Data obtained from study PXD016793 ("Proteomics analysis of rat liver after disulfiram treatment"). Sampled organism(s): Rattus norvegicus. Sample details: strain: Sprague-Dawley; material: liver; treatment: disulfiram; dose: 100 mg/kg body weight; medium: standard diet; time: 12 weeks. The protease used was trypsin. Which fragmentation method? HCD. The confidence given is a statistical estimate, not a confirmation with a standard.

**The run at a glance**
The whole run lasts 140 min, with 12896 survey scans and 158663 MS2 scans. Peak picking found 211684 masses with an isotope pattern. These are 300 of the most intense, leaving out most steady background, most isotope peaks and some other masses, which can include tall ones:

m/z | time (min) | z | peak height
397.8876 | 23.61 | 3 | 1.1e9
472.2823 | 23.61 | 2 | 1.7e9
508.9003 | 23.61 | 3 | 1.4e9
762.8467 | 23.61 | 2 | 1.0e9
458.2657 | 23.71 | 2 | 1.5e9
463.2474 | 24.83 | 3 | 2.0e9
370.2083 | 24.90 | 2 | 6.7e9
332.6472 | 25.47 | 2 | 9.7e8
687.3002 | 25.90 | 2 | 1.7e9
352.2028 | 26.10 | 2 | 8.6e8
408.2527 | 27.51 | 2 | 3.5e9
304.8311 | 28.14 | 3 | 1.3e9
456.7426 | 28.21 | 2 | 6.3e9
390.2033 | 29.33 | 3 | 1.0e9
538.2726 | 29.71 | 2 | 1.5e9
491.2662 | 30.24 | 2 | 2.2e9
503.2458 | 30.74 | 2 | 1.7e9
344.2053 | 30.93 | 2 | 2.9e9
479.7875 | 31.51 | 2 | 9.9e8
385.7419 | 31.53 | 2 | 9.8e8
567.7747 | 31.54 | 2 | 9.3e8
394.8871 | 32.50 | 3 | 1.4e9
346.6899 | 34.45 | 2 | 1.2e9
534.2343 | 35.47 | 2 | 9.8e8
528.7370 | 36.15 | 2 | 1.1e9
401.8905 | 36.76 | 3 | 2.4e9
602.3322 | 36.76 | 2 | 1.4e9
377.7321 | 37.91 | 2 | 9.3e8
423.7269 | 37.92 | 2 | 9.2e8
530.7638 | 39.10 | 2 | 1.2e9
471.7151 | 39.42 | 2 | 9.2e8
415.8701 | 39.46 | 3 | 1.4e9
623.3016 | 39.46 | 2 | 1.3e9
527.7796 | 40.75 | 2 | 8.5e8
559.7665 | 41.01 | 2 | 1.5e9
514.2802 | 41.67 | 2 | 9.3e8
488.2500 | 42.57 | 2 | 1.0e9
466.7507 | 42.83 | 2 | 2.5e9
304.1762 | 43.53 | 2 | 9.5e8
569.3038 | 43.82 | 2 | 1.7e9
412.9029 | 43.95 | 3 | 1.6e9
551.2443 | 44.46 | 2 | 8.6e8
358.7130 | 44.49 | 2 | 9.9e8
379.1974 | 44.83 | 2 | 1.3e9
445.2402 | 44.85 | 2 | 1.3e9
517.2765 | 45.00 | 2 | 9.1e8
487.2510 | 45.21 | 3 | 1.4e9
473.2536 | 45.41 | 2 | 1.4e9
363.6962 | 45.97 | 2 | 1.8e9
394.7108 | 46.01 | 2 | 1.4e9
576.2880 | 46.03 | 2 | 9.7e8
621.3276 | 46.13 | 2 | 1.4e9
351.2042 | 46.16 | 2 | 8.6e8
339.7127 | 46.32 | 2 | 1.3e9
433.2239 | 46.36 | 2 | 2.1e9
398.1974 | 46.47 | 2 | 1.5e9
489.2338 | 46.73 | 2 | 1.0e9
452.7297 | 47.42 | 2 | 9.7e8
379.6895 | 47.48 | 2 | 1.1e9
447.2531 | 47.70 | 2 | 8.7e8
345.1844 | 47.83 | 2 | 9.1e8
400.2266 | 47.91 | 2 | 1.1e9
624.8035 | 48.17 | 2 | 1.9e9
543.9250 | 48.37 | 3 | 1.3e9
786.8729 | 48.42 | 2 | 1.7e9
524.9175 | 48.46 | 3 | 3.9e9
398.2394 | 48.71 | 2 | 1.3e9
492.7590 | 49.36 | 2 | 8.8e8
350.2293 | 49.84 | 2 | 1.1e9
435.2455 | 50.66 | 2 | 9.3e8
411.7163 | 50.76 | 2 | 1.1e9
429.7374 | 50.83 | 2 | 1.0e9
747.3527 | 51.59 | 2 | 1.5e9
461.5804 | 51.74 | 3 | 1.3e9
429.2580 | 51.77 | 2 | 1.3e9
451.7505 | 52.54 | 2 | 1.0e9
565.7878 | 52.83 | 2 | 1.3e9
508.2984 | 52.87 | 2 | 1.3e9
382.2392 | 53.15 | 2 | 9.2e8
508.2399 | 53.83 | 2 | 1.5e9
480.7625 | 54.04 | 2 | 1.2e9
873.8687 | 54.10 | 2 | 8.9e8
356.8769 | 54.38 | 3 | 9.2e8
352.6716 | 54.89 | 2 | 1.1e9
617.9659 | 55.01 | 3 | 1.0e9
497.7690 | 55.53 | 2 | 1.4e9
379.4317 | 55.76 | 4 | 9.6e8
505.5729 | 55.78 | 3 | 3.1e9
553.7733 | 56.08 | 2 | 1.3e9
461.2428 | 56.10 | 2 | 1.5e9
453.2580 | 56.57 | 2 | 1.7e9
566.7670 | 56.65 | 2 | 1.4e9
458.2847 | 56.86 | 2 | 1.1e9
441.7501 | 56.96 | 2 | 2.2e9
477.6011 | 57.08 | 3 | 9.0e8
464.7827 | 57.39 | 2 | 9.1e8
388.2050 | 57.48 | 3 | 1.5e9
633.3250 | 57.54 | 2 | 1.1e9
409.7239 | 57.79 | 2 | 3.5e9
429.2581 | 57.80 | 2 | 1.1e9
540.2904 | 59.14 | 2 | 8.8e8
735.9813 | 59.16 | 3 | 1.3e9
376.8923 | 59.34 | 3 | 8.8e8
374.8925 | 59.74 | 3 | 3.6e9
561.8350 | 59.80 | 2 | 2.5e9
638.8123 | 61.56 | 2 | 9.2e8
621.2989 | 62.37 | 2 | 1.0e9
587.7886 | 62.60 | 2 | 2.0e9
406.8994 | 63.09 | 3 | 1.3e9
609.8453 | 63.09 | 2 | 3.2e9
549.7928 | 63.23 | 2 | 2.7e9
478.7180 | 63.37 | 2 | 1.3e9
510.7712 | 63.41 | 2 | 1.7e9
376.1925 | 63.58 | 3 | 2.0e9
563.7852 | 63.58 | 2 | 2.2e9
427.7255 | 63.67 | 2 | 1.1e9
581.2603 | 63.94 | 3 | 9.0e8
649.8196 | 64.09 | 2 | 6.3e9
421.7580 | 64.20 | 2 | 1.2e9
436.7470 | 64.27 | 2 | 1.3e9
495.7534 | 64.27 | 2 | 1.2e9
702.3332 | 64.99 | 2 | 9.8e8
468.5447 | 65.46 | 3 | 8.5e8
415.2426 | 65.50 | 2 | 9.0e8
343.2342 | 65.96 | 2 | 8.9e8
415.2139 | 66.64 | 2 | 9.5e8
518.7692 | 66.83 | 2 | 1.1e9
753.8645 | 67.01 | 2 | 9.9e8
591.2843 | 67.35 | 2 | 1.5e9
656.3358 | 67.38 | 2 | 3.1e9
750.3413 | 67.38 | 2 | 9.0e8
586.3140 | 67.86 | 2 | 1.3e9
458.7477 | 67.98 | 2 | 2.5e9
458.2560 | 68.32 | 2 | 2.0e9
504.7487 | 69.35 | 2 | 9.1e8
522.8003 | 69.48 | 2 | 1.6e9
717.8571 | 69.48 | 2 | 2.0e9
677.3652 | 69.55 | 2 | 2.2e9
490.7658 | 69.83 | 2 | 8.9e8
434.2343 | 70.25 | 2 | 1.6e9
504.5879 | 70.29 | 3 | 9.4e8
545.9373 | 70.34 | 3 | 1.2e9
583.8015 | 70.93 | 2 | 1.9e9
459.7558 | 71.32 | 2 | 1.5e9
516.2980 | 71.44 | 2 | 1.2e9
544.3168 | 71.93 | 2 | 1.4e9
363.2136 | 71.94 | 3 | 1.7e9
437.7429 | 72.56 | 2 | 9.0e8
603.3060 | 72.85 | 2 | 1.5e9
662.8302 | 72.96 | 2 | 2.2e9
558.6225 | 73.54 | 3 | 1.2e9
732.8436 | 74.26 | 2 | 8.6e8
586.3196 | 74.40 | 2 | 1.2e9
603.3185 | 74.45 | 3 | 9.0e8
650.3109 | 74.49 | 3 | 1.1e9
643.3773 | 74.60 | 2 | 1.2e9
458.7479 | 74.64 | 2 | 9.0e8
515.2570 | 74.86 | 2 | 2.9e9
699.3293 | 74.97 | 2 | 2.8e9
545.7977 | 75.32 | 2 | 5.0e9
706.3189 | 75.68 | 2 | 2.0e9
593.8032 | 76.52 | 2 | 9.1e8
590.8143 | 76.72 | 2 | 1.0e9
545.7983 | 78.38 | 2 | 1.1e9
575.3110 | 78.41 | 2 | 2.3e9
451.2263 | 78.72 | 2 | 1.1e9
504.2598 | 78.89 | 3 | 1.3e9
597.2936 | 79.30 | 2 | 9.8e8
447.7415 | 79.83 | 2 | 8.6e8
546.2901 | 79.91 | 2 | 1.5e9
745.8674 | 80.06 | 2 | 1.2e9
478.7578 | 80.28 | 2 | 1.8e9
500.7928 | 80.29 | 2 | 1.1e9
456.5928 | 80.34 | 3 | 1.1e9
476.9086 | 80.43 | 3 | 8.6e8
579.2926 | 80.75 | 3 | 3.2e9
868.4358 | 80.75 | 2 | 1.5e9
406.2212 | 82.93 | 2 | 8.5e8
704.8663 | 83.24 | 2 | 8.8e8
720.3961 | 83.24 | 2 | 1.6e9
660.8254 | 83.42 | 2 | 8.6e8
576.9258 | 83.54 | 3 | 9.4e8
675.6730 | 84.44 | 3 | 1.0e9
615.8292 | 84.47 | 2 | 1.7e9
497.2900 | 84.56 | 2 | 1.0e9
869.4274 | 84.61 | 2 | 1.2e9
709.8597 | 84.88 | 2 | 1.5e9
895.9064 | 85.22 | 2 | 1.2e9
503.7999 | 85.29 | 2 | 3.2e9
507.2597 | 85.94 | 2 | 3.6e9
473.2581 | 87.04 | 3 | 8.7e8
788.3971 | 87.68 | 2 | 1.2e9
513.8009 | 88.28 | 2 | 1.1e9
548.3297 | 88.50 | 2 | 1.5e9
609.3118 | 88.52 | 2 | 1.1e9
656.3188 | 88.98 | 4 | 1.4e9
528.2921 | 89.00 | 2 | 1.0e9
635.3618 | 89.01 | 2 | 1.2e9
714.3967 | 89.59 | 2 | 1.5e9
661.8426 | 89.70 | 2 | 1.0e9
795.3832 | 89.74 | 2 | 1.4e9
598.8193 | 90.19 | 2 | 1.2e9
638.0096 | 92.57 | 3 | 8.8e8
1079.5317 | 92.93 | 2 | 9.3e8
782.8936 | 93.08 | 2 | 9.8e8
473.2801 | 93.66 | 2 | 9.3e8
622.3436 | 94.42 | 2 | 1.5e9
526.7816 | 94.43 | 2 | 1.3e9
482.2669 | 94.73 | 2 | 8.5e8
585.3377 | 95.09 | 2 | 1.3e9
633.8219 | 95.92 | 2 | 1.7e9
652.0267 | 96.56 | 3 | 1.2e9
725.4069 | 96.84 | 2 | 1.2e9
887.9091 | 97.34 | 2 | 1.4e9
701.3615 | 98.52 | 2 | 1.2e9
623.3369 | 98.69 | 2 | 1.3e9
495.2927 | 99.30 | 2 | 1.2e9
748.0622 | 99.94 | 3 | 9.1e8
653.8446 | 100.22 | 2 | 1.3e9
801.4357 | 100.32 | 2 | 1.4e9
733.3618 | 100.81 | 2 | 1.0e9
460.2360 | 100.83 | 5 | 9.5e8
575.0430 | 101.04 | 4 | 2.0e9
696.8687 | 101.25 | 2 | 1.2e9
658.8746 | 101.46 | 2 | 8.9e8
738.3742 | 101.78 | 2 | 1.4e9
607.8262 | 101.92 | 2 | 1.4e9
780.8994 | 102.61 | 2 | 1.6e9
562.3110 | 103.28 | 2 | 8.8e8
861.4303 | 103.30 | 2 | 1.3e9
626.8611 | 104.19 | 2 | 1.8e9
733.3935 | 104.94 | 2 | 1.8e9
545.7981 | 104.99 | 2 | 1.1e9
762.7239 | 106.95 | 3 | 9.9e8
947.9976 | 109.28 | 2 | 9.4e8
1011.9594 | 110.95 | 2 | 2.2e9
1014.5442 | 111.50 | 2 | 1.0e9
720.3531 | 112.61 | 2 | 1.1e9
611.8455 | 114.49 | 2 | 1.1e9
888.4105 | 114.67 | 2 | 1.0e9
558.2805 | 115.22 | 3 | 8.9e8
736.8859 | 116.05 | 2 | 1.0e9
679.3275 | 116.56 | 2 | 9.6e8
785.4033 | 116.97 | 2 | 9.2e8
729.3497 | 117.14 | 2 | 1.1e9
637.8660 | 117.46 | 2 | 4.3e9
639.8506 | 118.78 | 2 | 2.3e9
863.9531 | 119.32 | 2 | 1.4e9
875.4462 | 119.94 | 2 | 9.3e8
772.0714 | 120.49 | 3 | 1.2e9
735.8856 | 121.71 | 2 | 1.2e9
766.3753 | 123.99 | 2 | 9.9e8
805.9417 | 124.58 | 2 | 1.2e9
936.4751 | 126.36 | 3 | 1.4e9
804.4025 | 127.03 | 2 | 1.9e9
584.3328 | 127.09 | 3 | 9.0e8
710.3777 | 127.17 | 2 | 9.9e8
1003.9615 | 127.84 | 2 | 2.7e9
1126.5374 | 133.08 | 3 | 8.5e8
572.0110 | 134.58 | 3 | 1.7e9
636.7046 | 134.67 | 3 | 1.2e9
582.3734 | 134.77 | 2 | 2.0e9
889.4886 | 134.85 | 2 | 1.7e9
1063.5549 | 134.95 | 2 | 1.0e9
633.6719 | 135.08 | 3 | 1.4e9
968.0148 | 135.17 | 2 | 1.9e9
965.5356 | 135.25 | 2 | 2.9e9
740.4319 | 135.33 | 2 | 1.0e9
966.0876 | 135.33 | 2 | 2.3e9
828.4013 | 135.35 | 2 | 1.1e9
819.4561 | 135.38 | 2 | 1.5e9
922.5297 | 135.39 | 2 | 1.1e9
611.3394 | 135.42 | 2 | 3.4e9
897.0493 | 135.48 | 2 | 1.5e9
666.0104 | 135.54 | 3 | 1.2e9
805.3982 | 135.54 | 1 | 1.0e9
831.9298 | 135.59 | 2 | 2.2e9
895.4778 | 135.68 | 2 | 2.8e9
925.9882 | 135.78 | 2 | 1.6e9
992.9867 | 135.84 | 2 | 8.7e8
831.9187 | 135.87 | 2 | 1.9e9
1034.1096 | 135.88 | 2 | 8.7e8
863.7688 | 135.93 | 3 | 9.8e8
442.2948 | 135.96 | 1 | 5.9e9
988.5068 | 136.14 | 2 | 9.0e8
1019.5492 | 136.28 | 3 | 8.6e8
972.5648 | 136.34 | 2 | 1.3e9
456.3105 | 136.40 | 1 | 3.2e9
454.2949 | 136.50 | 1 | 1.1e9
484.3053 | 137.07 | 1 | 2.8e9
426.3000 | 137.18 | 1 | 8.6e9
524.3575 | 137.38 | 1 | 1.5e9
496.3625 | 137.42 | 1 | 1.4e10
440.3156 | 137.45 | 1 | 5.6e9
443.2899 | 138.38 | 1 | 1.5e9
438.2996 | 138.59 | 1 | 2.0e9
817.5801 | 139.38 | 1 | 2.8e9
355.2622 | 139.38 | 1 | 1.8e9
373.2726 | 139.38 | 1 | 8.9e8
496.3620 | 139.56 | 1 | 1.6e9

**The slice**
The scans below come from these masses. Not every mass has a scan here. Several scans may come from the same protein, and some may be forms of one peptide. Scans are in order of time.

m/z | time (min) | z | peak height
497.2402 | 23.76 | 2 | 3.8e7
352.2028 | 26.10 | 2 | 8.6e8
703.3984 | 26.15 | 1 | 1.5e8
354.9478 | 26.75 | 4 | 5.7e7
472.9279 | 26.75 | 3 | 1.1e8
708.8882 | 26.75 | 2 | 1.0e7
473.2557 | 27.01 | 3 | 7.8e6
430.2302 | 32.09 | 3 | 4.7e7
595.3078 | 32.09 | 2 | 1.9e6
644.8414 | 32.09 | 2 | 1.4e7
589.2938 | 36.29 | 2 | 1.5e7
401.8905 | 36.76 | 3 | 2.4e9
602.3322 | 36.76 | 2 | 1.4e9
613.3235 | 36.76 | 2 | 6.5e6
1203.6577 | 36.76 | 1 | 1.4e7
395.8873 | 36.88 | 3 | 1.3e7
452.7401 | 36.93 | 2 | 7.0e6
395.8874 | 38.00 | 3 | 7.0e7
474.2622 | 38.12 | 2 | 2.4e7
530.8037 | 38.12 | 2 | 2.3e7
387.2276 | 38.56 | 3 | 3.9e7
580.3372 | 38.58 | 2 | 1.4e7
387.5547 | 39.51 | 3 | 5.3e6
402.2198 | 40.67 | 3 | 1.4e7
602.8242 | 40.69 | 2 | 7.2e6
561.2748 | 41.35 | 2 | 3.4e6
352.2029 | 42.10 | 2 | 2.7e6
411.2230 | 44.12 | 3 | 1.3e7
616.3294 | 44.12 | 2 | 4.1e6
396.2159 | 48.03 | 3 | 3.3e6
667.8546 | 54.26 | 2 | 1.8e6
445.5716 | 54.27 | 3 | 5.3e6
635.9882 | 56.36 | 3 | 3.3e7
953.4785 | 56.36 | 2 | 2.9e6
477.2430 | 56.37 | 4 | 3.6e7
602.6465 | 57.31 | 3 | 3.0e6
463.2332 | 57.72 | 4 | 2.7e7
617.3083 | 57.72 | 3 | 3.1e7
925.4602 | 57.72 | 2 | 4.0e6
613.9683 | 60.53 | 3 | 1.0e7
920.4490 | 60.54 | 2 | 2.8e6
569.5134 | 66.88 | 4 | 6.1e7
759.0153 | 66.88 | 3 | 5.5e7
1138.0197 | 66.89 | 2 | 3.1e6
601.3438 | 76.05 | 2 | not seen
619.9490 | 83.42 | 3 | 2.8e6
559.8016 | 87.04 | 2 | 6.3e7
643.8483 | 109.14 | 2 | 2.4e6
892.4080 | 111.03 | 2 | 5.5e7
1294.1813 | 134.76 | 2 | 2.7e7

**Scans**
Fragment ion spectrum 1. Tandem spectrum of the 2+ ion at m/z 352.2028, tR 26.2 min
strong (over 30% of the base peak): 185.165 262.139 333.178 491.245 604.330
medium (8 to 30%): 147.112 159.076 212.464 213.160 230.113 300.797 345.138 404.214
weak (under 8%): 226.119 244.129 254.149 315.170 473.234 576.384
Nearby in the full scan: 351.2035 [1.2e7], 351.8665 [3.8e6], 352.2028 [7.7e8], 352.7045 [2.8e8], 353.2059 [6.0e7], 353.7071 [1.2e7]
Matches:
- VLSAADK (95%)
Annotation: [(147.112, "y1"), (262.139, "y2"), (333.178, "y3"), (404.214, "y4"), (491.245, "y5"), (604.330, "y6"), (213.160, "b2"), (244.129, "y2-H2O"), (315.170, "y3-H2O"), (473.234, "y5-H2O"), (185.165, "a2"), (159.076, "int SA"), (230.113, "int SAA"), (345.138, "int SAAD")]

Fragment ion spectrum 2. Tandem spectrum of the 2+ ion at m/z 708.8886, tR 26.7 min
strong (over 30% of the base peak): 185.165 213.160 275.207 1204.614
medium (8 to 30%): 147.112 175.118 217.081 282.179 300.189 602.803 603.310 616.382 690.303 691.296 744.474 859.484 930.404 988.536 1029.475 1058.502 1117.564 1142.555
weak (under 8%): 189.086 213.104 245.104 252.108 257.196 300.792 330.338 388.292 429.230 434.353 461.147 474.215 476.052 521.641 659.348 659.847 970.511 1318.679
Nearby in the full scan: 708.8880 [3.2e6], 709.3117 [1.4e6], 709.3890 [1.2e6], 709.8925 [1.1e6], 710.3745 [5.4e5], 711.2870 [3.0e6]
Matches:
- VLSEEDKNNIKK (99%)
Annotation: [(147.112, "y1"), (275.207, "y2"), (388.292, "y3"), (616.382, "y5"), (744.474, "y6"), (859.484, "y7"), (988.536, "y8"), (1117.564, "y9"), (1204.614, "y10"), (602.803, "y10++"), (659.348, "y11++"), (213.160, "b2"), (300.189, "b3"), (429.230, "b4"), (1029.475, "b9"), (1142.555, "b10"), (257.196, "y2-H2O"), (970.511, "y8-H2O"), (282.179, "b3-H2O"), (185.165, "a2"), (189.086, "int SE-CO"), (217.081, "int SE"), (461.147, "int SEED"), (603.310, "y10++ isotope"), (659.847, "y11++ isotope")]

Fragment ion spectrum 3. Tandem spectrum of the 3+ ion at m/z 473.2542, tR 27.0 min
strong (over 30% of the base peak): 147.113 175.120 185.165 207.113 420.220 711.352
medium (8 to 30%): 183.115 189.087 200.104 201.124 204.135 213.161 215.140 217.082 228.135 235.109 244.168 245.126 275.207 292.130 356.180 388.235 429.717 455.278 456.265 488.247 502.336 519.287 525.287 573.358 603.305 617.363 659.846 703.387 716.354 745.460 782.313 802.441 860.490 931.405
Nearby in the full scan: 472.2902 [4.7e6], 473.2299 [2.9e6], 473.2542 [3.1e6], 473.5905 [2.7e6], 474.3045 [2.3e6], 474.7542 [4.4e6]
Relative to scan 2, this peptide measures about 0.98 Da heavier. Shared peaks include that scan's b2, y1 and y2. Shifted by that mass, divided by the ion's charge: scan 2's y5 to 617.363, y6 to 745.460, y10++ to 603.305, y11++ to 659.846.
Matches:
- VLSEEDKN[+0.9840]NIKK (95%)
Annotation: [(147.113, "y1"), (275.207, "y2"), (502.336, "y4"), (617.363, "y5"), (745.460, "y6"), (860.490, "y7"), (603.305, "y10++"), (659.846, "y11++"), (213.161, "b2"), (185.165, "a2")]

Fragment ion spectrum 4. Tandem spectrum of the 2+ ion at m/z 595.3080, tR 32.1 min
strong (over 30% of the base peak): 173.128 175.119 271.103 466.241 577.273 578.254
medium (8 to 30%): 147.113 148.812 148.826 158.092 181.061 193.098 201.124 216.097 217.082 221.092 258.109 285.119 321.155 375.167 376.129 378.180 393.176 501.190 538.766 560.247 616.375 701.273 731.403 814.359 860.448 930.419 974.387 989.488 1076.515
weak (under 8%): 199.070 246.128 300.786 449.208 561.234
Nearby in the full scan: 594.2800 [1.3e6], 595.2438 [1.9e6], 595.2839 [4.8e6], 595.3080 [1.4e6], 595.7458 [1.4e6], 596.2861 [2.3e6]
Matches:
- LSEEDKNNIK (99%)
Annotation: [(147.113, "y1"), (616.375, "y5"), (731.403, "y6"), (860.448, "y7"), (989.488, "y8"), (1076.515, "y9"), (538.766, "y9++"), (201.124, "b2"), (930.419, "b8"), (173.128, "a2")]

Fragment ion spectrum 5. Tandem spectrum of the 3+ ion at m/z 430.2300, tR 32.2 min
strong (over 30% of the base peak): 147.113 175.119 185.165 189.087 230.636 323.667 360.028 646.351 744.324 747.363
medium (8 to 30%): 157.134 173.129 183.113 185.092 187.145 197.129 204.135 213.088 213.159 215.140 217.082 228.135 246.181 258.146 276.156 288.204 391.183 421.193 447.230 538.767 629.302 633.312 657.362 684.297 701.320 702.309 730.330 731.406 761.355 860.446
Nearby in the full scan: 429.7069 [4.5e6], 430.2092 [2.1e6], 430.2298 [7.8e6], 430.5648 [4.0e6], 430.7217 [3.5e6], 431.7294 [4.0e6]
Compared with scan 4, this peptide measures about 99.07 Da heavier. The two peak together, so the shorter may have broken off the longer in the ion source. The peaks in common include scan 4's y1, y6, y7 and y9++.
Matches:
- VLSEEDKNNIK (90%)
Annotation: [(147.113, "y1"), (731.406, "y6"), (860.446, "y7"), (538.767, "y9++"), (213.159, "b2"), (185.165, "a2")]

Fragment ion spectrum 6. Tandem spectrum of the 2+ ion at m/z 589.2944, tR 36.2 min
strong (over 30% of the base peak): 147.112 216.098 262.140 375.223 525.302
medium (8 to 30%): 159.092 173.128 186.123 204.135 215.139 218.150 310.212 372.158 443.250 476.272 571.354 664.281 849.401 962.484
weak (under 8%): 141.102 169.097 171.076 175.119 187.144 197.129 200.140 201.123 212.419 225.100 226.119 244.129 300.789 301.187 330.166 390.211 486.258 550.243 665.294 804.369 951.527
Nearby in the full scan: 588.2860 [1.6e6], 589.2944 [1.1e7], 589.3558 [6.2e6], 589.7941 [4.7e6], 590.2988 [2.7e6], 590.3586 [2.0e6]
Matches:
- TNIK[+57.0215]NC[+57.0215]WGK (90%)
Annotation: [(147.112, "y1"), (204.135, "y2"), (390.211, "y3"), (550.243, "y4"), (664.281, "y5"), (849.401, "y6"), (962.484, "y7"), (216.098, "b2"), (186.123, "y2-H2O"), (301.187, "a3"), (159.092, "Imm-W")]

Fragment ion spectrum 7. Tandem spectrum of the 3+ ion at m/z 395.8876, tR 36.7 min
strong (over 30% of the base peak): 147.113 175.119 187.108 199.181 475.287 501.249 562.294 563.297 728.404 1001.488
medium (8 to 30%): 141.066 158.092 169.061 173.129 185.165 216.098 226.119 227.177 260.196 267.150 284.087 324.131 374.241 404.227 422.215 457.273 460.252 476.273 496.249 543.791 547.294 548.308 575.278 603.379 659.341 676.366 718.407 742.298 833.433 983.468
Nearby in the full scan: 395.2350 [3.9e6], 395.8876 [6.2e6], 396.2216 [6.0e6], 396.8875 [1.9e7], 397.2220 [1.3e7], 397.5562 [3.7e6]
Matches:
- VLS[-18.0106]ADDKTNIK (70%)
- VLSAD[-18.0106]DKTNIK (5%)
The site of the modification is ambiguous.
Annotation under the best match: [(147.113, "y1"), (260.196, "y2"), (374.241, "y3"), (475.287, "y4"), (603.379, "y5"), (718.407, "y6"), (833.433, "y7"), (543.791, "y10++"), (457.273, "y4-H2O"), (185.165, "a2")]

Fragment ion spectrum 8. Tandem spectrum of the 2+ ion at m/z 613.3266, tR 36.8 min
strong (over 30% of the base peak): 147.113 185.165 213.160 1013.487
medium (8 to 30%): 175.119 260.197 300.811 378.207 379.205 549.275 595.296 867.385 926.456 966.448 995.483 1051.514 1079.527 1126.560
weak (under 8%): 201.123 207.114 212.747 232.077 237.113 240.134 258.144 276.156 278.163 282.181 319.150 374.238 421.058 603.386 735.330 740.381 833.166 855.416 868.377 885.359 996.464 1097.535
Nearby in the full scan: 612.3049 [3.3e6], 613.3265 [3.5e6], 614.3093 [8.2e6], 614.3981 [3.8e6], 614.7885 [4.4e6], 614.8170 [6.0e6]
Matches:
- VLSADDKTNIK and a sodium ion in place of a proton (+21.982 Da), position not fixed by the fragments (90%)
Annotation: [(147.113, "y1"), (260.197, "y2"), (374.238, "y3"), (603.386, "y5"), (740.381, "y6"), (855.416, "y7"), (926.456, "y8"), (1013.487, "y9"), (1126.560, "y10"), (213.160, "b2"), (966.448, "b9"), (1079.527, "b10"), (995.483, "y9-H2O"), (996.464, "y9-NH3"), (282.181, "b3-H2O"), (185.165, "a2"), (201.123, "int LS")]

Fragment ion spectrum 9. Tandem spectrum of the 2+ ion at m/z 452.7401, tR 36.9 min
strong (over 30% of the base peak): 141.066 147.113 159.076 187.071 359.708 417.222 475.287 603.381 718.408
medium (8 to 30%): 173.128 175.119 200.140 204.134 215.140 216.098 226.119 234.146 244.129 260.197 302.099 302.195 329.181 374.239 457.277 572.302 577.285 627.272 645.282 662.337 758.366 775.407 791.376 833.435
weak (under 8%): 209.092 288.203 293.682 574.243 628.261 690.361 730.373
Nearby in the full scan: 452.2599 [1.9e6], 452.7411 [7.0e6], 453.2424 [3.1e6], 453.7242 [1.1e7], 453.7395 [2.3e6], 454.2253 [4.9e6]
Relative to scan 8, this peptide measures about 321.17 Da lighter. Recurring here: that scan's y1, y2, y3 and y5. Moved by the same mass: that scan's b9 to 645.282 (b6 here), b10 to 758.366 (b7 here).
Matches:
- ADDKTNIK (99%)
Annotation: [(147.113, "y1"), (260.197, "y2"), (374.239, "y3"), (475.287, "y4"), (603.381, "y5"), (302.195, "y5++"), (718.408, "y6"), (359.708, "y6++"), (833.435, "y7"), (417.222, "y7++"), (187.071, "b2"), (302.099, "b3"), (645.282, "b6"), (758.366, "b7"), (457.277, "y4-H2O"), (293.682, "y5-NH3++"), (627.272, "b6-H2O"), (628.261, "b6-NH3"), (159.076, "a2"), (730.373, "a7"), (216.098, "int TN"), (244.129, "int DK"), (329.181, "int TNI")]

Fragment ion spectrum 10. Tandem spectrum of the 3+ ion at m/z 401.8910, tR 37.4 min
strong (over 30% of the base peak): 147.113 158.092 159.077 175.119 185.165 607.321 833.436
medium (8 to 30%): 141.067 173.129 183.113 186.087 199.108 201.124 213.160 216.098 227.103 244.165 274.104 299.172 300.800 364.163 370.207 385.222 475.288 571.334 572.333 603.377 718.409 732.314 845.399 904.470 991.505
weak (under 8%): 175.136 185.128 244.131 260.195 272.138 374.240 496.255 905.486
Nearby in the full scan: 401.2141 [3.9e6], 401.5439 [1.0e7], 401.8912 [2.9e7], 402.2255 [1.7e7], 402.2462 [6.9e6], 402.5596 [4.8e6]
Against scan 8, the neutral mass is about 21.99 Da lighter. Recurring here: scan 8's b2, y1, y2, y3 and y5. Shifted by that mass: scan 8's y6 to 718.409, y7 to 833.436, y8 to 904.470, y9 to 991.505.
Matches:
- VLSADDKTNIK (99%)
Annotation: [(147.113, "y1"), (260.195, "y2"), (374.240, "y3"), (475.288, "y4"), (603.377, "y5"), (718.409, "y6"), (833.436, "y7"), (904.470, "y8"), (991.505, "y9"), (496.255, "y9++"), (213.160, "b2"), (185.165, "a2"), (274.104, "int SAD")]

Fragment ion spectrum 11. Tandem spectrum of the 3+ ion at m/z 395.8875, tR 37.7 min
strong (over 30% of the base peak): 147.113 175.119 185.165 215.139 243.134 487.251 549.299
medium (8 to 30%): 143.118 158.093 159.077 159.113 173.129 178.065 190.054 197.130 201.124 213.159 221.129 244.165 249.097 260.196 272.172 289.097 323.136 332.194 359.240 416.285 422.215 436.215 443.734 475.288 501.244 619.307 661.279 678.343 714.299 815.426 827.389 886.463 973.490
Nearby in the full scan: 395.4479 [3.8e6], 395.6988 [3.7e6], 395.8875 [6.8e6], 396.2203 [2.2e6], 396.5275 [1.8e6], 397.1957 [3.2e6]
Matches:
- VLSAD[-18.0106]DKTNIK (45%)
- VLSADD[-18.0106]KTNIK (45%)
The site of the modification is ambiguous.
Annotation under the best match: [(147.113, "y1"), (260.196, "y2"), (475.288, "y4"), (815.426, "y7"), (886.463, "y8"), (443.734, "y8++"), (973.490, "y9"), (487.251, "y9++"), (213.159, "b2"), (185.165, "a2")]

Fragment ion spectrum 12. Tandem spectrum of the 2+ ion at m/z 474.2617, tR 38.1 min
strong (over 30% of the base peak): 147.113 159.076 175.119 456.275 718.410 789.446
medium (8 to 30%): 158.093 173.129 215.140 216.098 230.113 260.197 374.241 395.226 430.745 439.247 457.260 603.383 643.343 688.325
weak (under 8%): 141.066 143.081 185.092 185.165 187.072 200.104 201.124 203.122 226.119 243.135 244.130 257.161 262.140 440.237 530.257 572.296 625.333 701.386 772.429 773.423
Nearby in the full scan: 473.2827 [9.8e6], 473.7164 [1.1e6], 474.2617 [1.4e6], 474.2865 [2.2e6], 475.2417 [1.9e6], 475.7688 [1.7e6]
Matches:
- SAADKTNIK (99%)
Annotation: [(147.113, "y1"), (260.197, "y2"), (374.241, "y3"), (603.383, "y5"), (718.410, "y6"), (789.446, "y7"), (395.226, "y7++"), (430.745, "y8++"), (159.076, "b2"), (230.113, "b3"), (688.325, "b7"), (701.386, "y6-NH3"), (141.066, "b2-H2O"), (143.081, "int AA"), (187.072, "int AD"), (216.098, "int TN"), (244.130, "int DK")]

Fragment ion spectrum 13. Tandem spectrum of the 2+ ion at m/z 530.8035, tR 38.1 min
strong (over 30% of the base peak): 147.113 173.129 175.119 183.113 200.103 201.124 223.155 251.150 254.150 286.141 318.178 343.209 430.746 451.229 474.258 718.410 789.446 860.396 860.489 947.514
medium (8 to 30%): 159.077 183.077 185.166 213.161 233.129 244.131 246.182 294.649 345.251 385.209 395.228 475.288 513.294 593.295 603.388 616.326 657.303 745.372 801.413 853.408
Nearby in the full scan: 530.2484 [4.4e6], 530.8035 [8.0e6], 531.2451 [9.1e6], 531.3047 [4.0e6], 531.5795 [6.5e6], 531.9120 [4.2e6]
Against scan 12, the neutral mass is about 113.08 Da heavier. The two peak together, so the shorter may have broken off the longer in the ion source. Recurring here: that scan's y1, y5, y6, y7, y7++ and y8++. Moved by the same mass: that scan's b7 to 801.413 (b8 here).
Matches:
- LSAADKTNIK (99%)
Annotation: [(147.113, "y1"), (475.288, "y4"), (603.388, "y5"), (718.410, "y6"), (789.446, "y7"), (395.228, "y7++"), (860.489, "y8"), (430.746, "y8++"), (947.514, "y9"), (474.258, "y9++"), (201.124, "b2"), (801.413, "b8"), (183.113, "b2-H2O"), (254.150, "b3-H2O"), (173.129, "a2"), (159.077, "int SA"), (244.131, "int DK")]

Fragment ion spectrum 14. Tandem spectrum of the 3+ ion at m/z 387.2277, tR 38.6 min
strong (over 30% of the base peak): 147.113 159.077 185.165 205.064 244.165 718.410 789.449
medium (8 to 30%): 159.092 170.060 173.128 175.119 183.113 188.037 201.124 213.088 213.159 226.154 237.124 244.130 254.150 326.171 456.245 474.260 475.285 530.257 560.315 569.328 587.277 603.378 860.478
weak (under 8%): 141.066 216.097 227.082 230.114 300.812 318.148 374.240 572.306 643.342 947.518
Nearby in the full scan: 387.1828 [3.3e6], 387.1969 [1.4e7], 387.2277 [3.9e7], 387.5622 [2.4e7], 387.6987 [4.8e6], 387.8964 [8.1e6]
Relative to scan 13, this peptide measures about 99.07 Da heavier. Recurring here: scan 13's y1, y4, y5, y6, y7, y8, y9 and y9++.
Matches:
- VLSAADKTNIK (99%)
Annotation: [(147.113, "y1"), (374.240, "y3"), (475.285, "y4"), (603.378, "y5"), (718.410, "y6"), (789.449, "y7"), (860.478, "y8"), (947.518, "y9"), (474.260, "y9++"), (213.159, "b2"), (185.165, "a2"), (230.114, "int SAA")]

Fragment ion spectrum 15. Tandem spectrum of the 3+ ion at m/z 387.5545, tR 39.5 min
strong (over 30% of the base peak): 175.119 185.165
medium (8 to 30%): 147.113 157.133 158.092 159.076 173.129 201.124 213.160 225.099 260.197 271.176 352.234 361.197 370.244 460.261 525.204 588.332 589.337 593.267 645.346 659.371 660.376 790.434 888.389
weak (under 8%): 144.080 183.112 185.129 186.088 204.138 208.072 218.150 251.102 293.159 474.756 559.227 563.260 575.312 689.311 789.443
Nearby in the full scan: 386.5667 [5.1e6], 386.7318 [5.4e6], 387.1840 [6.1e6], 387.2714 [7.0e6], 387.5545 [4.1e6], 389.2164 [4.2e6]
Matches:
- VLSAADKTN[+0.9840]IK (45%)
Annotation: [(147.113, "y1"), (260.197, "y2"), (790.434, "y7"), (474.756, "y9++"), (213.160, "b2"), (185.165, "a2")]

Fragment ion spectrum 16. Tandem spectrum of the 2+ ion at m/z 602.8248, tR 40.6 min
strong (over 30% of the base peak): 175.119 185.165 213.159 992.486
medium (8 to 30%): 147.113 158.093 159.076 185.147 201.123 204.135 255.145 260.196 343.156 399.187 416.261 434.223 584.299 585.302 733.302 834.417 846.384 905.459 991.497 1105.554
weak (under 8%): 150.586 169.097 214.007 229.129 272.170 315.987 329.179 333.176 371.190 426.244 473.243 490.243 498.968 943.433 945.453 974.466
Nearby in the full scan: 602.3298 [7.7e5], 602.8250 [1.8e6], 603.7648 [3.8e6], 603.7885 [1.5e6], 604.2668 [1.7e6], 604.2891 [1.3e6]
Compared with scan 10, this peptide measures about 0.98 Da heavier. The peaks in common include that scan's b2, y1 and y2. Shifted by that mass: that scan's y7 to 834.417, y8 to 905.459, y9 to 992.486.
Matches:
- VLSADDKTN[+0.9840]IK (85%)
Annotation: [(147.113, "y1"), (260.196, "y2"), (834.417, "y7"), (905.459, "y8"), (992.486, "y9"), (1105.554, "y10"), (213.159, "b2"), (945.453, "b9"), (974.466, "y9-H2O"), (185.165, "a2"), (159.076, "int SA"), (201.123, "int LS")]

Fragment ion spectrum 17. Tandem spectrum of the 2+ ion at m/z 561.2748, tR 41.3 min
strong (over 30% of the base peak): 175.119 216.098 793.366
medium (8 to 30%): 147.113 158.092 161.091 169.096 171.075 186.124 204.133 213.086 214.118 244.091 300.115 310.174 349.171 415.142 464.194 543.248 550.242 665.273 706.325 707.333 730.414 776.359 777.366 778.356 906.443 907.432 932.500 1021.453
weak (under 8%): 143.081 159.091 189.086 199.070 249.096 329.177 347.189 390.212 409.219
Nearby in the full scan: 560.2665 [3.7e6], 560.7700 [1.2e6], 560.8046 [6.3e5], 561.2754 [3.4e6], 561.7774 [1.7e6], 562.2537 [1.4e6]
Against scan 6, this peptide measures about 56.04 Da lighter. Recurring here: scan 6's b2, y1, y2, y3 and y4. Shifted by that mass: scan 6's y6 to 793.366, y7 to 906.443.
Matches:
- TNIKN[+0.9840]C[+57.0215]WGK (98%)
Annotation: [(147.113, "y1"), (204.133, "y2"), (390.212, "y3"), (550.242, "y4"), (665.273, "y5"), (793.366, "y6"), (906.443, "y7"), (216.098, "b2"), (329.177, "b3"), (186.124, "y2-H2O"), (199.070, "b2-NH3"), (159.091, "Imm-W")]

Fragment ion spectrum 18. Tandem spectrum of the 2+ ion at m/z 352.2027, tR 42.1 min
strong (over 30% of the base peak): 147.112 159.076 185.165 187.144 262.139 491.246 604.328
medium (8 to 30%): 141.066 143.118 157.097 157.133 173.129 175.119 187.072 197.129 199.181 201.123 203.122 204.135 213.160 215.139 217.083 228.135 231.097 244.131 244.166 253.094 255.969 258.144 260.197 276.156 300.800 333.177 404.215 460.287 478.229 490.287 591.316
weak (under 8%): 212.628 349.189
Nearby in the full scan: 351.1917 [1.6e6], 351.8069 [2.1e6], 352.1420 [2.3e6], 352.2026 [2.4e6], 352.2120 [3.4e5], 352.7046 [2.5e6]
The same precursor as scan 1, but 16 min later. Shared peaks include that scan's b2, y1, y2, y3, y4, y5 and y6.
Matches:
- VLSAADK (95%)
Annotation: [(147.112, "y1"), (262.139, "y2"), (333.177, "y3"), (404.215, "y4"), (491.246, "y5"), (604.328, "y6"), (213.160, "b2"), (244.131, "y2-H2O"), (185.165, "a2"), (141.066, "int SA-H2O"), (159.076, "int SA"), (173.129, "int LS-CO"), (187.072, "int AD"), (201.123, "int LS")]

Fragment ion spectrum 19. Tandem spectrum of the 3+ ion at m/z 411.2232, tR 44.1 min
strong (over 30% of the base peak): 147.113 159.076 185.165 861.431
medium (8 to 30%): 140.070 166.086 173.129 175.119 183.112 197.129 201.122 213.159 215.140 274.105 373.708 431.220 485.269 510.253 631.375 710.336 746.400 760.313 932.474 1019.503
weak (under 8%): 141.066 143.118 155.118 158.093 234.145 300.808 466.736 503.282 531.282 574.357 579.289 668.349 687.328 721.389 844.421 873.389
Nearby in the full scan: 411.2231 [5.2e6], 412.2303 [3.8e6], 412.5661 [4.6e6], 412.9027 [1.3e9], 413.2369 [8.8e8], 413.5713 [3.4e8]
Against scan 10, this peptide measures about 28.00 Da heavier. Recurring here: that scan's b2 and y1. Moved by the same mass: scan 10's y4 to 503.282, y5 to 631.375, y6 to 746.400, y7 to 861.431, y8 to 932.474.
Matches:
- VLSADDKT[+27.9949]NIK (85%)
Annotation: [(147.113, "y1"), (503.282, "y4"), (631.375, "y5"), (746.400, "y6"), (373.708, "y6++"), (861.431, "y7"), (431.220, "y7++"), (932.474, "y8"), (466.736, "y8++"), (1019.503, "y9"), (510.253, "y9++"), (213.159, "b2"), (485.269, "y4-H2O"), (185.165, "a2"), (141.066, "int SA-H2O"), (159.076, "int SA"), (173.129, "int LS-CO"), (183.112, "int LS-H2O"), (201.122, "int LS"), (274.105, "int SAD")]

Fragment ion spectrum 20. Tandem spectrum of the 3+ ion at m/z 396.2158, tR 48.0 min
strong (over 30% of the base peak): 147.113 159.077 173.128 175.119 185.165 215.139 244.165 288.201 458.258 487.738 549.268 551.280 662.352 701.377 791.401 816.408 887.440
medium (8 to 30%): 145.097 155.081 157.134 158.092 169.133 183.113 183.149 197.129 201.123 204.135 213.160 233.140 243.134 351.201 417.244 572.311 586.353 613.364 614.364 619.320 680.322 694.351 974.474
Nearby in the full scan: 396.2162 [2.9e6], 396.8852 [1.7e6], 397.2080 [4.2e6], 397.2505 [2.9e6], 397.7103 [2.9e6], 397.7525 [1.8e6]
Against scan 10, the neutral mass is about 17.03 Da lighter. Recurring here: that scan's b2 and y1. Shifted by that mass: scan 10's y4 to 458.258, y5 to 586.353, y6 to 701.377, y7 to 816.408, y8 to 887.440.
Matches:
- VLSADDKTN[-17.0265]IK (70%)
Annotation: [(147.113, "y1"), (458.258, "y4"), (586.353, "y5"), (701.377, "y6"), (351.201, "y6++"), (816.408, "y7"), (887.440, "y8"), (974.474, "y9"), (487.738, "y9++"), (213.160, "b2"), (185.165, "a2")]

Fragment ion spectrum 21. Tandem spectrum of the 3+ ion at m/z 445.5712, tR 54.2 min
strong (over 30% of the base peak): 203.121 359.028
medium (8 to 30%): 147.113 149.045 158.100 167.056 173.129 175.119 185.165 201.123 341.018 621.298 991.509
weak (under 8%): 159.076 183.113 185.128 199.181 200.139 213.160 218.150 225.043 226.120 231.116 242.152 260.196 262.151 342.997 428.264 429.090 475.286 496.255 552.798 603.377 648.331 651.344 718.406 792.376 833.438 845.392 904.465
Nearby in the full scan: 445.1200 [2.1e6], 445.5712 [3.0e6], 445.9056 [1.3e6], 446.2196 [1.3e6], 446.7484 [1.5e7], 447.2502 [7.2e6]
Compared with scan 10, the neutral mass is about 131.04 Da heavier. Recurring here: scan 10's y2, y4, y5, y6, y7, y8, y9 and y9++.
Matches:
- MVLSADDKTNIK (99%)
Annotation: [(147.113, "y1"), (260.196, "y2"), (475.286, "y4"), (603.377, "y5"), (718.406, "y6"), (833.438, "y7"), (904.465, "y8"), (991.509, "y9"), (496.255, "y9++"), (552.798, "y10++"), (231.116, "b2"), (203.121, "a2")]

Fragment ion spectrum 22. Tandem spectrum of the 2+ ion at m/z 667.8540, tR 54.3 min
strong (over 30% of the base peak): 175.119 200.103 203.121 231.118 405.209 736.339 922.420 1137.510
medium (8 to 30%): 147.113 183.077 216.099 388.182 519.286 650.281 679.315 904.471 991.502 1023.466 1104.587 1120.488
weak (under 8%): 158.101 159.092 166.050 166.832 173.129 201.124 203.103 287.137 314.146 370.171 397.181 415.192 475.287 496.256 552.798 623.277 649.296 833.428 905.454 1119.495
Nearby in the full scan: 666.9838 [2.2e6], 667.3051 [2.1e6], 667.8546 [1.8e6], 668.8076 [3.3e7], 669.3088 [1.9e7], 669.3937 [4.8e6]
The same neutral mass as scan 21, at another charge and at about the same time. Recurring here: scan 21's b2, y1, y4, y7, y8, y9, y9++ and y10++.
Matches:
- MVLSADDKTNIK (99%)
Annotation: [(147.113, "y1"), (475.287, "y4"), (833.428, "y7"), (904.471, "y8"), (991.502, "y9"), (496.256, "y9++"), (1104.587, "y10"), (552.798, "y10++"), (231.118, "b2"), (203.121, "a2")]

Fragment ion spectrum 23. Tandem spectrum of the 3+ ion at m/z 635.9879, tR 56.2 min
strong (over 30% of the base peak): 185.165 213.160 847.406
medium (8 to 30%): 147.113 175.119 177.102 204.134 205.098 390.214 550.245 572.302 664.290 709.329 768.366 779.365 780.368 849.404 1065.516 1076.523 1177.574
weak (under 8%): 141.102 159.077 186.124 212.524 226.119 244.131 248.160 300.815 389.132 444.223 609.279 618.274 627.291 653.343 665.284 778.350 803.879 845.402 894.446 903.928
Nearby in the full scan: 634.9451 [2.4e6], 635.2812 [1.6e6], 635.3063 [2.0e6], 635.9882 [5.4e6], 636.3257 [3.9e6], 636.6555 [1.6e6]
Relative to scan 10, the neutral mass is about 702.29 Da heavier. The peaks in common include scan 10's b2 and y1. Shifted by that mass, divided by the ion's charge: scan 10's y3 to 1076.523 (y8 here), y4 to 1177.574 (y9 here), y9++ to 847.406 (y14++ here).
Matches:
- VLSADDKTNIK[+57.0215]NC[+57.0215]WGK (90%)
Annotation: [(147.113, "y1"), (204.134, "y2"), (390.214, "y3"), (550.245, "y4"), (664.290, "y5"), (849.404, "y6"), (1076.523, "y8"), (1177.574, "y9"), (653.343, "y10++"), (768.366, "y12++"), (803.879, "y13++"), (847.406, "y14++"), (903.928, "y15++"), (213.160, "b2"), (186.124, "y2-H2O"), (185.165, "a2"), (159.077, "int SA"), (244.131, "int DK"), (389.132, "int SADD")]

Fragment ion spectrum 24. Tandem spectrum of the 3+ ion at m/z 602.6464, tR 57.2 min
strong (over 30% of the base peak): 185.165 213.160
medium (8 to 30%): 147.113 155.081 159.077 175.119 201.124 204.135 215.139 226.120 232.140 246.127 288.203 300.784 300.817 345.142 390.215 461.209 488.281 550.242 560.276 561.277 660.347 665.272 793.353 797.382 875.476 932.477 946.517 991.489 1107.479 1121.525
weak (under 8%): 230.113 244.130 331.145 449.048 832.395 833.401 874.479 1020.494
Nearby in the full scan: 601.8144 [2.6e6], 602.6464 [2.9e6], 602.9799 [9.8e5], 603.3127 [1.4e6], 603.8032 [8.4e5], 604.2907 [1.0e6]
Relative to scan 17, this peptide measures about 684.38 Da heavier. Shared peaks include scan 17's y1, y2, y3, y4 and y5.
Matches:
- VLSAADKTNIKN[+0.9840]C[+57.0215]WGK (99%)
Annotation: [(147.113, "y1"), (204.135, "y2"), (390.215, "y3"), (550.242, "y4"), (665.272, "y5"), (1020.494, "y8"), (561.277, "y9++"), (797.382, "y14++"), (213.160, "b2"), (185.165, "a2"), (159.077, "int SA"), (201.124, "int LS"), (230.113, "int SAA"), (244.130, "int DK"), (345.142, "int SAAD")]

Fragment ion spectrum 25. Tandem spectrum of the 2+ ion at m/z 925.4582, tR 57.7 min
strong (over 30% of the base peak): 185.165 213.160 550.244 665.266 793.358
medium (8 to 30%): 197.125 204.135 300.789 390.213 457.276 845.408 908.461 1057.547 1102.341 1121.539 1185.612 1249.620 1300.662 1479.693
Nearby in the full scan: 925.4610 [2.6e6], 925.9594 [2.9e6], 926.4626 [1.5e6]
Against scan 23, this peptide measures about 56.04 Da lighter. Shared peaks include scan 23's b2, y2, y3 and y4. Moved by the same mass: that scan's y6 to 793.358, y9 to 1121.539.
Matches:
- VLSADDKTNIKN[+0.9840]C[+57.0215]WGK (99%)
Annotation: [(204.135, "y2"), (390.213, "y3"), (550.244, "y4"), (665.266, "y5"), (793.358, "y6"), (1121.539, "y9"), (1249.620, "y10"), (1479.693, "y12"), (213.160, "b2"), (1057.547, "b10"), (1300.662, "b12"), (185.165, "a2"), (457.276, "int KTNI")]

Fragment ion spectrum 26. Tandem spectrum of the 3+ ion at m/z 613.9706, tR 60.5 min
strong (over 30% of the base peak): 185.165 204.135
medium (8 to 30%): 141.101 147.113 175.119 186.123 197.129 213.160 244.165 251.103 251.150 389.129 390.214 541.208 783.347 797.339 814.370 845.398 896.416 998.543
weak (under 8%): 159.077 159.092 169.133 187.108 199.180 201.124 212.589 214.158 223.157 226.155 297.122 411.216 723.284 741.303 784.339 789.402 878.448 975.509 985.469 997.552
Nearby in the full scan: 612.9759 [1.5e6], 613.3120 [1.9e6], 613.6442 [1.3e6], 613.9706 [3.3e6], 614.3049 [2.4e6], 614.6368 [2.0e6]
Matches:
- VLSADDKTNIKNC[+47.9847]WGK (40%)
Annotation: [(147.113, "y1"), (204.135, "y2"), (390.214, "y3"), (541.208, "y4"), (783.347, "y6"), (814.370, "y14++"), (213.160, "b2"), (186.123, "y2-H2O"), (187.108, "y2-NH3"), (185.165, "a2"), (159.077, "int SA"), (201.124, "int LS"), (389.129, "int SADD"), (159.092, "Imm-W")]

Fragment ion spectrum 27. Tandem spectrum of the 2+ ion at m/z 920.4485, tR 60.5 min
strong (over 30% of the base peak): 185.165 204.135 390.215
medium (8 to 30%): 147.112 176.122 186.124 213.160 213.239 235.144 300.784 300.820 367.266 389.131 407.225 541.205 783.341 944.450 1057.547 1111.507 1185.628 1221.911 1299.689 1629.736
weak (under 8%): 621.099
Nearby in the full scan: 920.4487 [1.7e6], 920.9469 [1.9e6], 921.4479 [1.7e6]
Relative to scan 23, this peptide measures about 66.06 Da lighter. Recurring here: scan 23's b2, y1, y2 and y3. Shifted by that mass: scan 23's y6 to 783.341, y9 to 1111.507.
Matches:
- VLSADDKTNIKNC[+47.9847]WGK (90%)
Annotation: [(147.112, "y1"), (204.135, "y2"), (390.215, "y3"), (541.205, "y4"), (783.341, "y6"), (1111.507, "y9"), (213.160, "b2"), (944.450, "b9"), (1057.547, "b10"), (1185.628, "b11"), (1299.689, "b12"), (186.124, "y2-H2O"), (185.165, "a2"), (389.131, "int SADD")]

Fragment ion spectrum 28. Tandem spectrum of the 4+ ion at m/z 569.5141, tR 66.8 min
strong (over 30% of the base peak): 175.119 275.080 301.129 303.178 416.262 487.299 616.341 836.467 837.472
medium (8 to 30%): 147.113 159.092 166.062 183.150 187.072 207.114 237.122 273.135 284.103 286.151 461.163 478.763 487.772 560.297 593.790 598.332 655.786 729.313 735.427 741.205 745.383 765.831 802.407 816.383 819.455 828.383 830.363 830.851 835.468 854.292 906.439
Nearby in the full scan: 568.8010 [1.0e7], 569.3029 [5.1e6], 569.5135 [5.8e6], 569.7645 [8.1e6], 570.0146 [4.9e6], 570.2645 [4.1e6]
Matches:
- NC[+57.0215]WGK[+57.0215]IGGHGGEYGEEALQR (35%)
- NC[+57.0215]WGKIGGH[+57.0215]GGEYGEEALQR (30%)
The site of the modification is ambiguous.
Annotation under the best match: [(175.119, "y1"), (303.178, "y2"), (416.262, "y3"), (487.299, "y4"), (616.341, "y5"), (745.383, "y6"), (802.407, "y7"), (275.080, "b2"), (461.163, "b3"), (816.383, "b6"), (655.786, "b12++"), (765.831, "b14++"), (286.151, "y2-NH3"), (598.332, "y5-H2O"), (187.072, "int GE"), (159.092, "Imm-W")]

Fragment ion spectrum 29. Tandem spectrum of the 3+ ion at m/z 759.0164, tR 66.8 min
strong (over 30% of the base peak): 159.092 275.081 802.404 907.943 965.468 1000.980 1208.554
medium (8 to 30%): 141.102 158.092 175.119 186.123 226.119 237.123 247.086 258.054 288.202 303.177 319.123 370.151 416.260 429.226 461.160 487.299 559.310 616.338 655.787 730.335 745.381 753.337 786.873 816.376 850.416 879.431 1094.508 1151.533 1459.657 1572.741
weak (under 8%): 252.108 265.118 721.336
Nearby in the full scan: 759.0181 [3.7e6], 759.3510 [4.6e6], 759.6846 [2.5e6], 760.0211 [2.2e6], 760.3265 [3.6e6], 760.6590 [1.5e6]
Matches:
- NC[+57.0215]WGK[+57.0215]IGGHGGEYGEEALQR (90%)
Annotation: [(175.119, "y1"), (303.177, "y2"), (416.260, "y3"), (487.299, "y4"), (616.338, "y5"), (745.381, "y6"), (802.404, "y7"), (965.468, "y8"), (1094.508, "y9"), (1151.533, "y10"), (1208.554, "y11"), (1459.657, "y14"), (730.335, "y14++"), (1572.741, "y15"), (786.873, "y15++"), (879.431, "y16++"), (907.943, "y17++"), (1000.980, "y18++"), (275.081, "b2"), (461.160, "b3"), (816.376, "b6"), (655.787, "b12++"), (158.092, "y1-NH3"), (258.054, "b2-NH3"), (247.086, "a2"), (753.337, "precursor-NH3+++"), (252.108, "int GGH"), (429.226, "int WGK[+57.0215]"), (159.092, "Imm-W")]

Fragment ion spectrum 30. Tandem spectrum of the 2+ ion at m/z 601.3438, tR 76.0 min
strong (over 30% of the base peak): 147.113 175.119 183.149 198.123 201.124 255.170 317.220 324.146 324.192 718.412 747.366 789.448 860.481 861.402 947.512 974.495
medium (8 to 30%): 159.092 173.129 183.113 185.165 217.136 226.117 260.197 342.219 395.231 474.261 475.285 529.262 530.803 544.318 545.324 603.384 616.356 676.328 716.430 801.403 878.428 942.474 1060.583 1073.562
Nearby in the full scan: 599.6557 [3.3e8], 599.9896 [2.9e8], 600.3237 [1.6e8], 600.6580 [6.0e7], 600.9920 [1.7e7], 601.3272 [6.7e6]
Relative to scan 14, this peptide measures about 42.01 Da heavier. The peaks in common include that scan's y1, y4, y5, y6, y7, y8, y9 and y9++. Moved by the same mass: scan 14's b2 to 255.170.
Matches:
- [+42.0106]-VLSAADKTNIK (99%)
Annotation: [(147.113, "y1"), (260.197, "y2"), (475.285, "y4"), (603.384, "y5"), (718.412, "y6"), (789.448, "y7"), (395.231, "y7++"), (860.481, "y8"), (947.512, "y9"), (474.261, "y9++"), (1060.583, "y10"), (530.803, "y10++"), (255.170, "b2"), (942.474, "b9"), (324.192, "b3-H2O"), (173.129, "int LS-CO"), (183.113, "int LS-H2O"), (201.124, "int LS")]

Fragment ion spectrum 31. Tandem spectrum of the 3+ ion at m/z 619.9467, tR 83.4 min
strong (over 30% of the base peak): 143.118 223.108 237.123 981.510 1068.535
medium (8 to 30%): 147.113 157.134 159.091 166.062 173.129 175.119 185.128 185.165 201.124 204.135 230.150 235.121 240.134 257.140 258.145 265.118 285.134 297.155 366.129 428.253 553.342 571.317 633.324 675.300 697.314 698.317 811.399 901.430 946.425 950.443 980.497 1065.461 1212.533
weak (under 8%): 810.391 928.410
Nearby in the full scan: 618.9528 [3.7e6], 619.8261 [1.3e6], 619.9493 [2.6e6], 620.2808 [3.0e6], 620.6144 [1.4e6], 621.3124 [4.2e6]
Matches:
- TYFPHFN[+0.9840]TSEGSDQVK (90%)
Annotation: [(147.113, "y1"), (633.324, "y6"), (950.443, "y9"), (1065.461, "y10"), (1212.533, "y11"), (675.300, "y12++"), (265.118, "b2"), (237.123, "a2")]

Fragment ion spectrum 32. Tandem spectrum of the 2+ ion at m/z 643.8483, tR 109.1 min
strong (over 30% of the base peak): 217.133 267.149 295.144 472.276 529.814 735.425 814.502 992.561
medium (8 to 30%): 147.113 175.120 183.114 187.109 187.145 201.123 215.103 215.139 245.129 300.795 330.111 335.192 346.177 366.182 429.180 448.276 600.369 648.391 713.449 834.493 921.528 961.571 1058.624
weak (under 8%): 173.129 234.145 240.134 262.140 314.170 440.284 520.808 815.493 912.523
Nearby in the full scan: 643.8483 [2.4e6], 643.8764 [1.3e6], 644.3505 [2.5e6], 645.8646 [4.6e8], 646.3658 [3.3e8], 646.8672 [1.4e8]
Matches:
- FFASVSTVLTSK (90%)
Annotation: [(147.113, "y1"), (234.145, "y2"), (335.192, "y3"), (448.276, "y4"), (648.391, "y6"), (735.425, "y7"), (834.493, "y8"), (921.528, "y9"), (992.561, "y10"), (295.144, "b2"), (366.182, "b3"), (267.149, "a2"), (173.129, "int TV-CO"), (183.114, "int TV-H2O"), (187.109, "int SV"), (187.145, "int LT-CO"), (201.123, "int TV"), (215.139, "int LT")]

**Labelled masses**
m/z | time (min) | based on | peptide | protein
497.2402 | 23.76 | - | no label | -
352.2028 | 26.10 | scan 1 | VLSAADK | a variant or close relative of Hba1
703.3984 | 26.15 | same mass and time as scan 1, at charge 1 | VLSAADK | a variant or close relative of Hba1
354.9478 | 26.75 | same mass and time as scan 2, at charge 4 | VLSEEDKNNIKK | a variant or close relative of Hba1
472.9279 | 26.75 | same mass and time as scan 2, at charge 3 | VLSEEDKNNIKK | a variant or close relative of Hba1
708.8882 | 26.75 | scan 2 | VLSEEDKNNIKK | a variant or close relative of Hba1
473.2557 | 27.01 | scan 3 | VLSEEDKN[+0.9840]NIKK | a variant or close relative of Hba1
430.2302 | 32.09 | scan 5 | VLSEEDKNNIK | a variant or close relative of Hba1
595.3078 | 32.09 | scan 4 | LSEEDKNNIK | a variant or close relative of Hba1
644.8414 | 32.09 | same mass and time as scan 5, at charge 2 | VLSEEDKNNIK | a variant or close relative of Hba1
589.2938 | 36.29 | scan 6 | TNIK[+57.0215]NC[+57.0215]WGK | Hba1 (or a close relative)
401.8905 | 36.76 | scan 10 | VLSADDKTNIK | Hba1 (or a close relative)
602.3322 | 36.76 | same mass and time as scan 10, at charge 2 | VLSADDKTNIK | Hba1 (or a close relative)
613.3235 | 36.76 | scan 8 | VLSADDKTNIK + a sodium ion in place of a proton (+21.982 Da) (site open) | Hba1 (or a close relative)
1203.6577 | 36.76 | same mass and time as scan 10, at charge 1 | VLSADDKTNIK | Hba1 (or a close relative)
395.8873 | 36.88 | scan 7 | VLS[-18.0106]ADDKTNIK (uncertain) | Hba1 (or a close relative), if the peptide is right
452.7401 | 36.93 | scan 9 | ADDKTNIK | Hba1 (or a close relative)
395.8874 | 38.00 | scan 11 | VLSAD[-18.0106]DKTNIK (site uncertain) | Hba1 (or a close relative)
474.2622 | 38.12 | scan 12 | SAADKTNIK | a variant or close relative of Hba1
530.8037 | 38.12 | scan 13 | LSAADKTNIK | a variant or close relative of Hba1
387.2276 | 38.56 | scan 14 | VLSAADKTNIK | a variant or close relative of Hba1
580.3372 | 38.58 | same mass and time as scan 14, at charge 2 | VLSAADKTNIK | a variant or close relative of Hba1
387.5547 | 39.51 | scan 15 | VLSAADKTN[+0.9840]IK (only a guess) | a variant or close relative of Hba1, if the peptide is right
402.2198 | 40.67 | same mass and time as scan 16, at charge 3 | VLSADDKTN[+0.9840]IK | Hba1 (or a close relative)
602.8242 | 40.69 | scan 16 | VLSADDKTN[+0.9840]IK | Hba1 (or a close relative)
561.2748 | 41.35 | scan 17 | TNIKN[+0.9840]C[+57.0215]WGK | Hba1 (or a close relative)
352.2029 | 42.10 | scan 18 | VLSAADK | a variant or close relative of Hba1
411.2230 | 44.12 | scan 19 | VLSADDKT[+27.9949]NIK | Hba1 (or a close relative)
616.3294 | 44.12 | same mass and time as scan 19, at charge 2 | VLSADDKT[+27.9949]NIK | Hba1 (or a close relative)
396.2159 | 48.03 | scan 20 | VLSADDKTN[-17.0265]IK (uncertain) | Hba1 (or a close relative), if the peptide is right
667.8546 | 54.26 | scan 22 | MVLSADDKTNIK | Hba1 (or a close relative)
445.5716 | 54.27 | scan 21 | MVLSADDKTNIK | Hba1 (or a close relative)
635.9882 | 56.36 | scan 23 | VLSADDKTNIK[+57.0215]NC[+57.0215]WGK | Hba1 (or a close relative)
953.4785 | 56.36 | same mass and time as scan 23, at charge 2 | VLSADDKTNIK[+57.0215]NC[+57.0215]WGK | Hba1 (or a close relative)
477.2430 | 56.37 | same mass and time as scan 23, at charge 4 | VLSADDKTNIK[+57.0215]NC[+57.0215]WGK | Hba1 (or a close relative)
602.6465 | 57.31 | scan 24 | VLSAADKTNIKN[+0.9840]C[+57.0215]WGK | a variant or close relative of Hba1
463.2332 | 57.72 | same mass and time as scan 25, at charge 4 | VLSADDKTNIKN[+0.9840]C[+57.0215]WGK | Hba1 (or a close relative)
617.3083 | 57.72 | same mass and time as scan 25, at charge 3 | VLSADDKTNIKN[+0.9840]C[+57.0215]WGK | Hba1 (or a close relative)
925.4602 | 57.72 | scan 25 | VLSADDKTNIKN[+0.9840]C[+57.0215]WGK | Hba1 (or a close relative)
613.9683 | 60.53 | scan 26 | VLSADDKTNIKNC[+47.9847]WGK (only a guess) | Hba1 (or a close relative), if the peptide is right
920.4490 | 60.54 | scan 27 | VLSADDKTNIKNC[+47.9847]WGK | Hba1 (or a close relative)
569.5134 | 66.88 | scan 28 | NC[+57.0215]WGK[+57.0215]IGGHGGEYGEEALQR (only a guess) | Hba1 (or a close relative), if the peptide is right
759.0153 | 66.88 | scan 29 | NC[+57.0215]WGK[+57.0215]IGGHGGEYGEEALQR | Hba1 (or a close relative)
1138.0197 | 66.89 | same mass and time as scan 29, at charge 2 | NC[+57.0215]WGK[+57.0215]IGGHGGEYGEEALQR | Hba1 (or a close relative)
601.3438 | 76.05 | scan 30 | [+42.0106]-VLSAADKTNIK | a variant or close relative of Hba1
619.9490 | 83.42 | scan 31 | TYFPHFN[+0.9840]TSEGSDQVK | a variant or close relative of Hba1
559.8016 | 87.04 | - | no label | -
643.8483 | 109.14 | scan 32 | FFASVSTVLTSK | a variant or close relative of Hba1
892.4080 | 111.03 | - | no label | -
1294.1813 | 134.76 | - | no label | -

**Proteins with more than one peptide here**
- Scans 1, 2, 3, 4, 5, 6, 8, 9, 10, 11, 12, 13, 14, 16, 17, 18, 19, 21, 22, 23, 24, 25, 27, 29, 30, 31 and 32: 16 peptides of Hemoglobin subunit alpha-1/2 (Hba1, P01946) or of its close relatives. Scans 7, 15, 20, 26 and 28 may belong here too.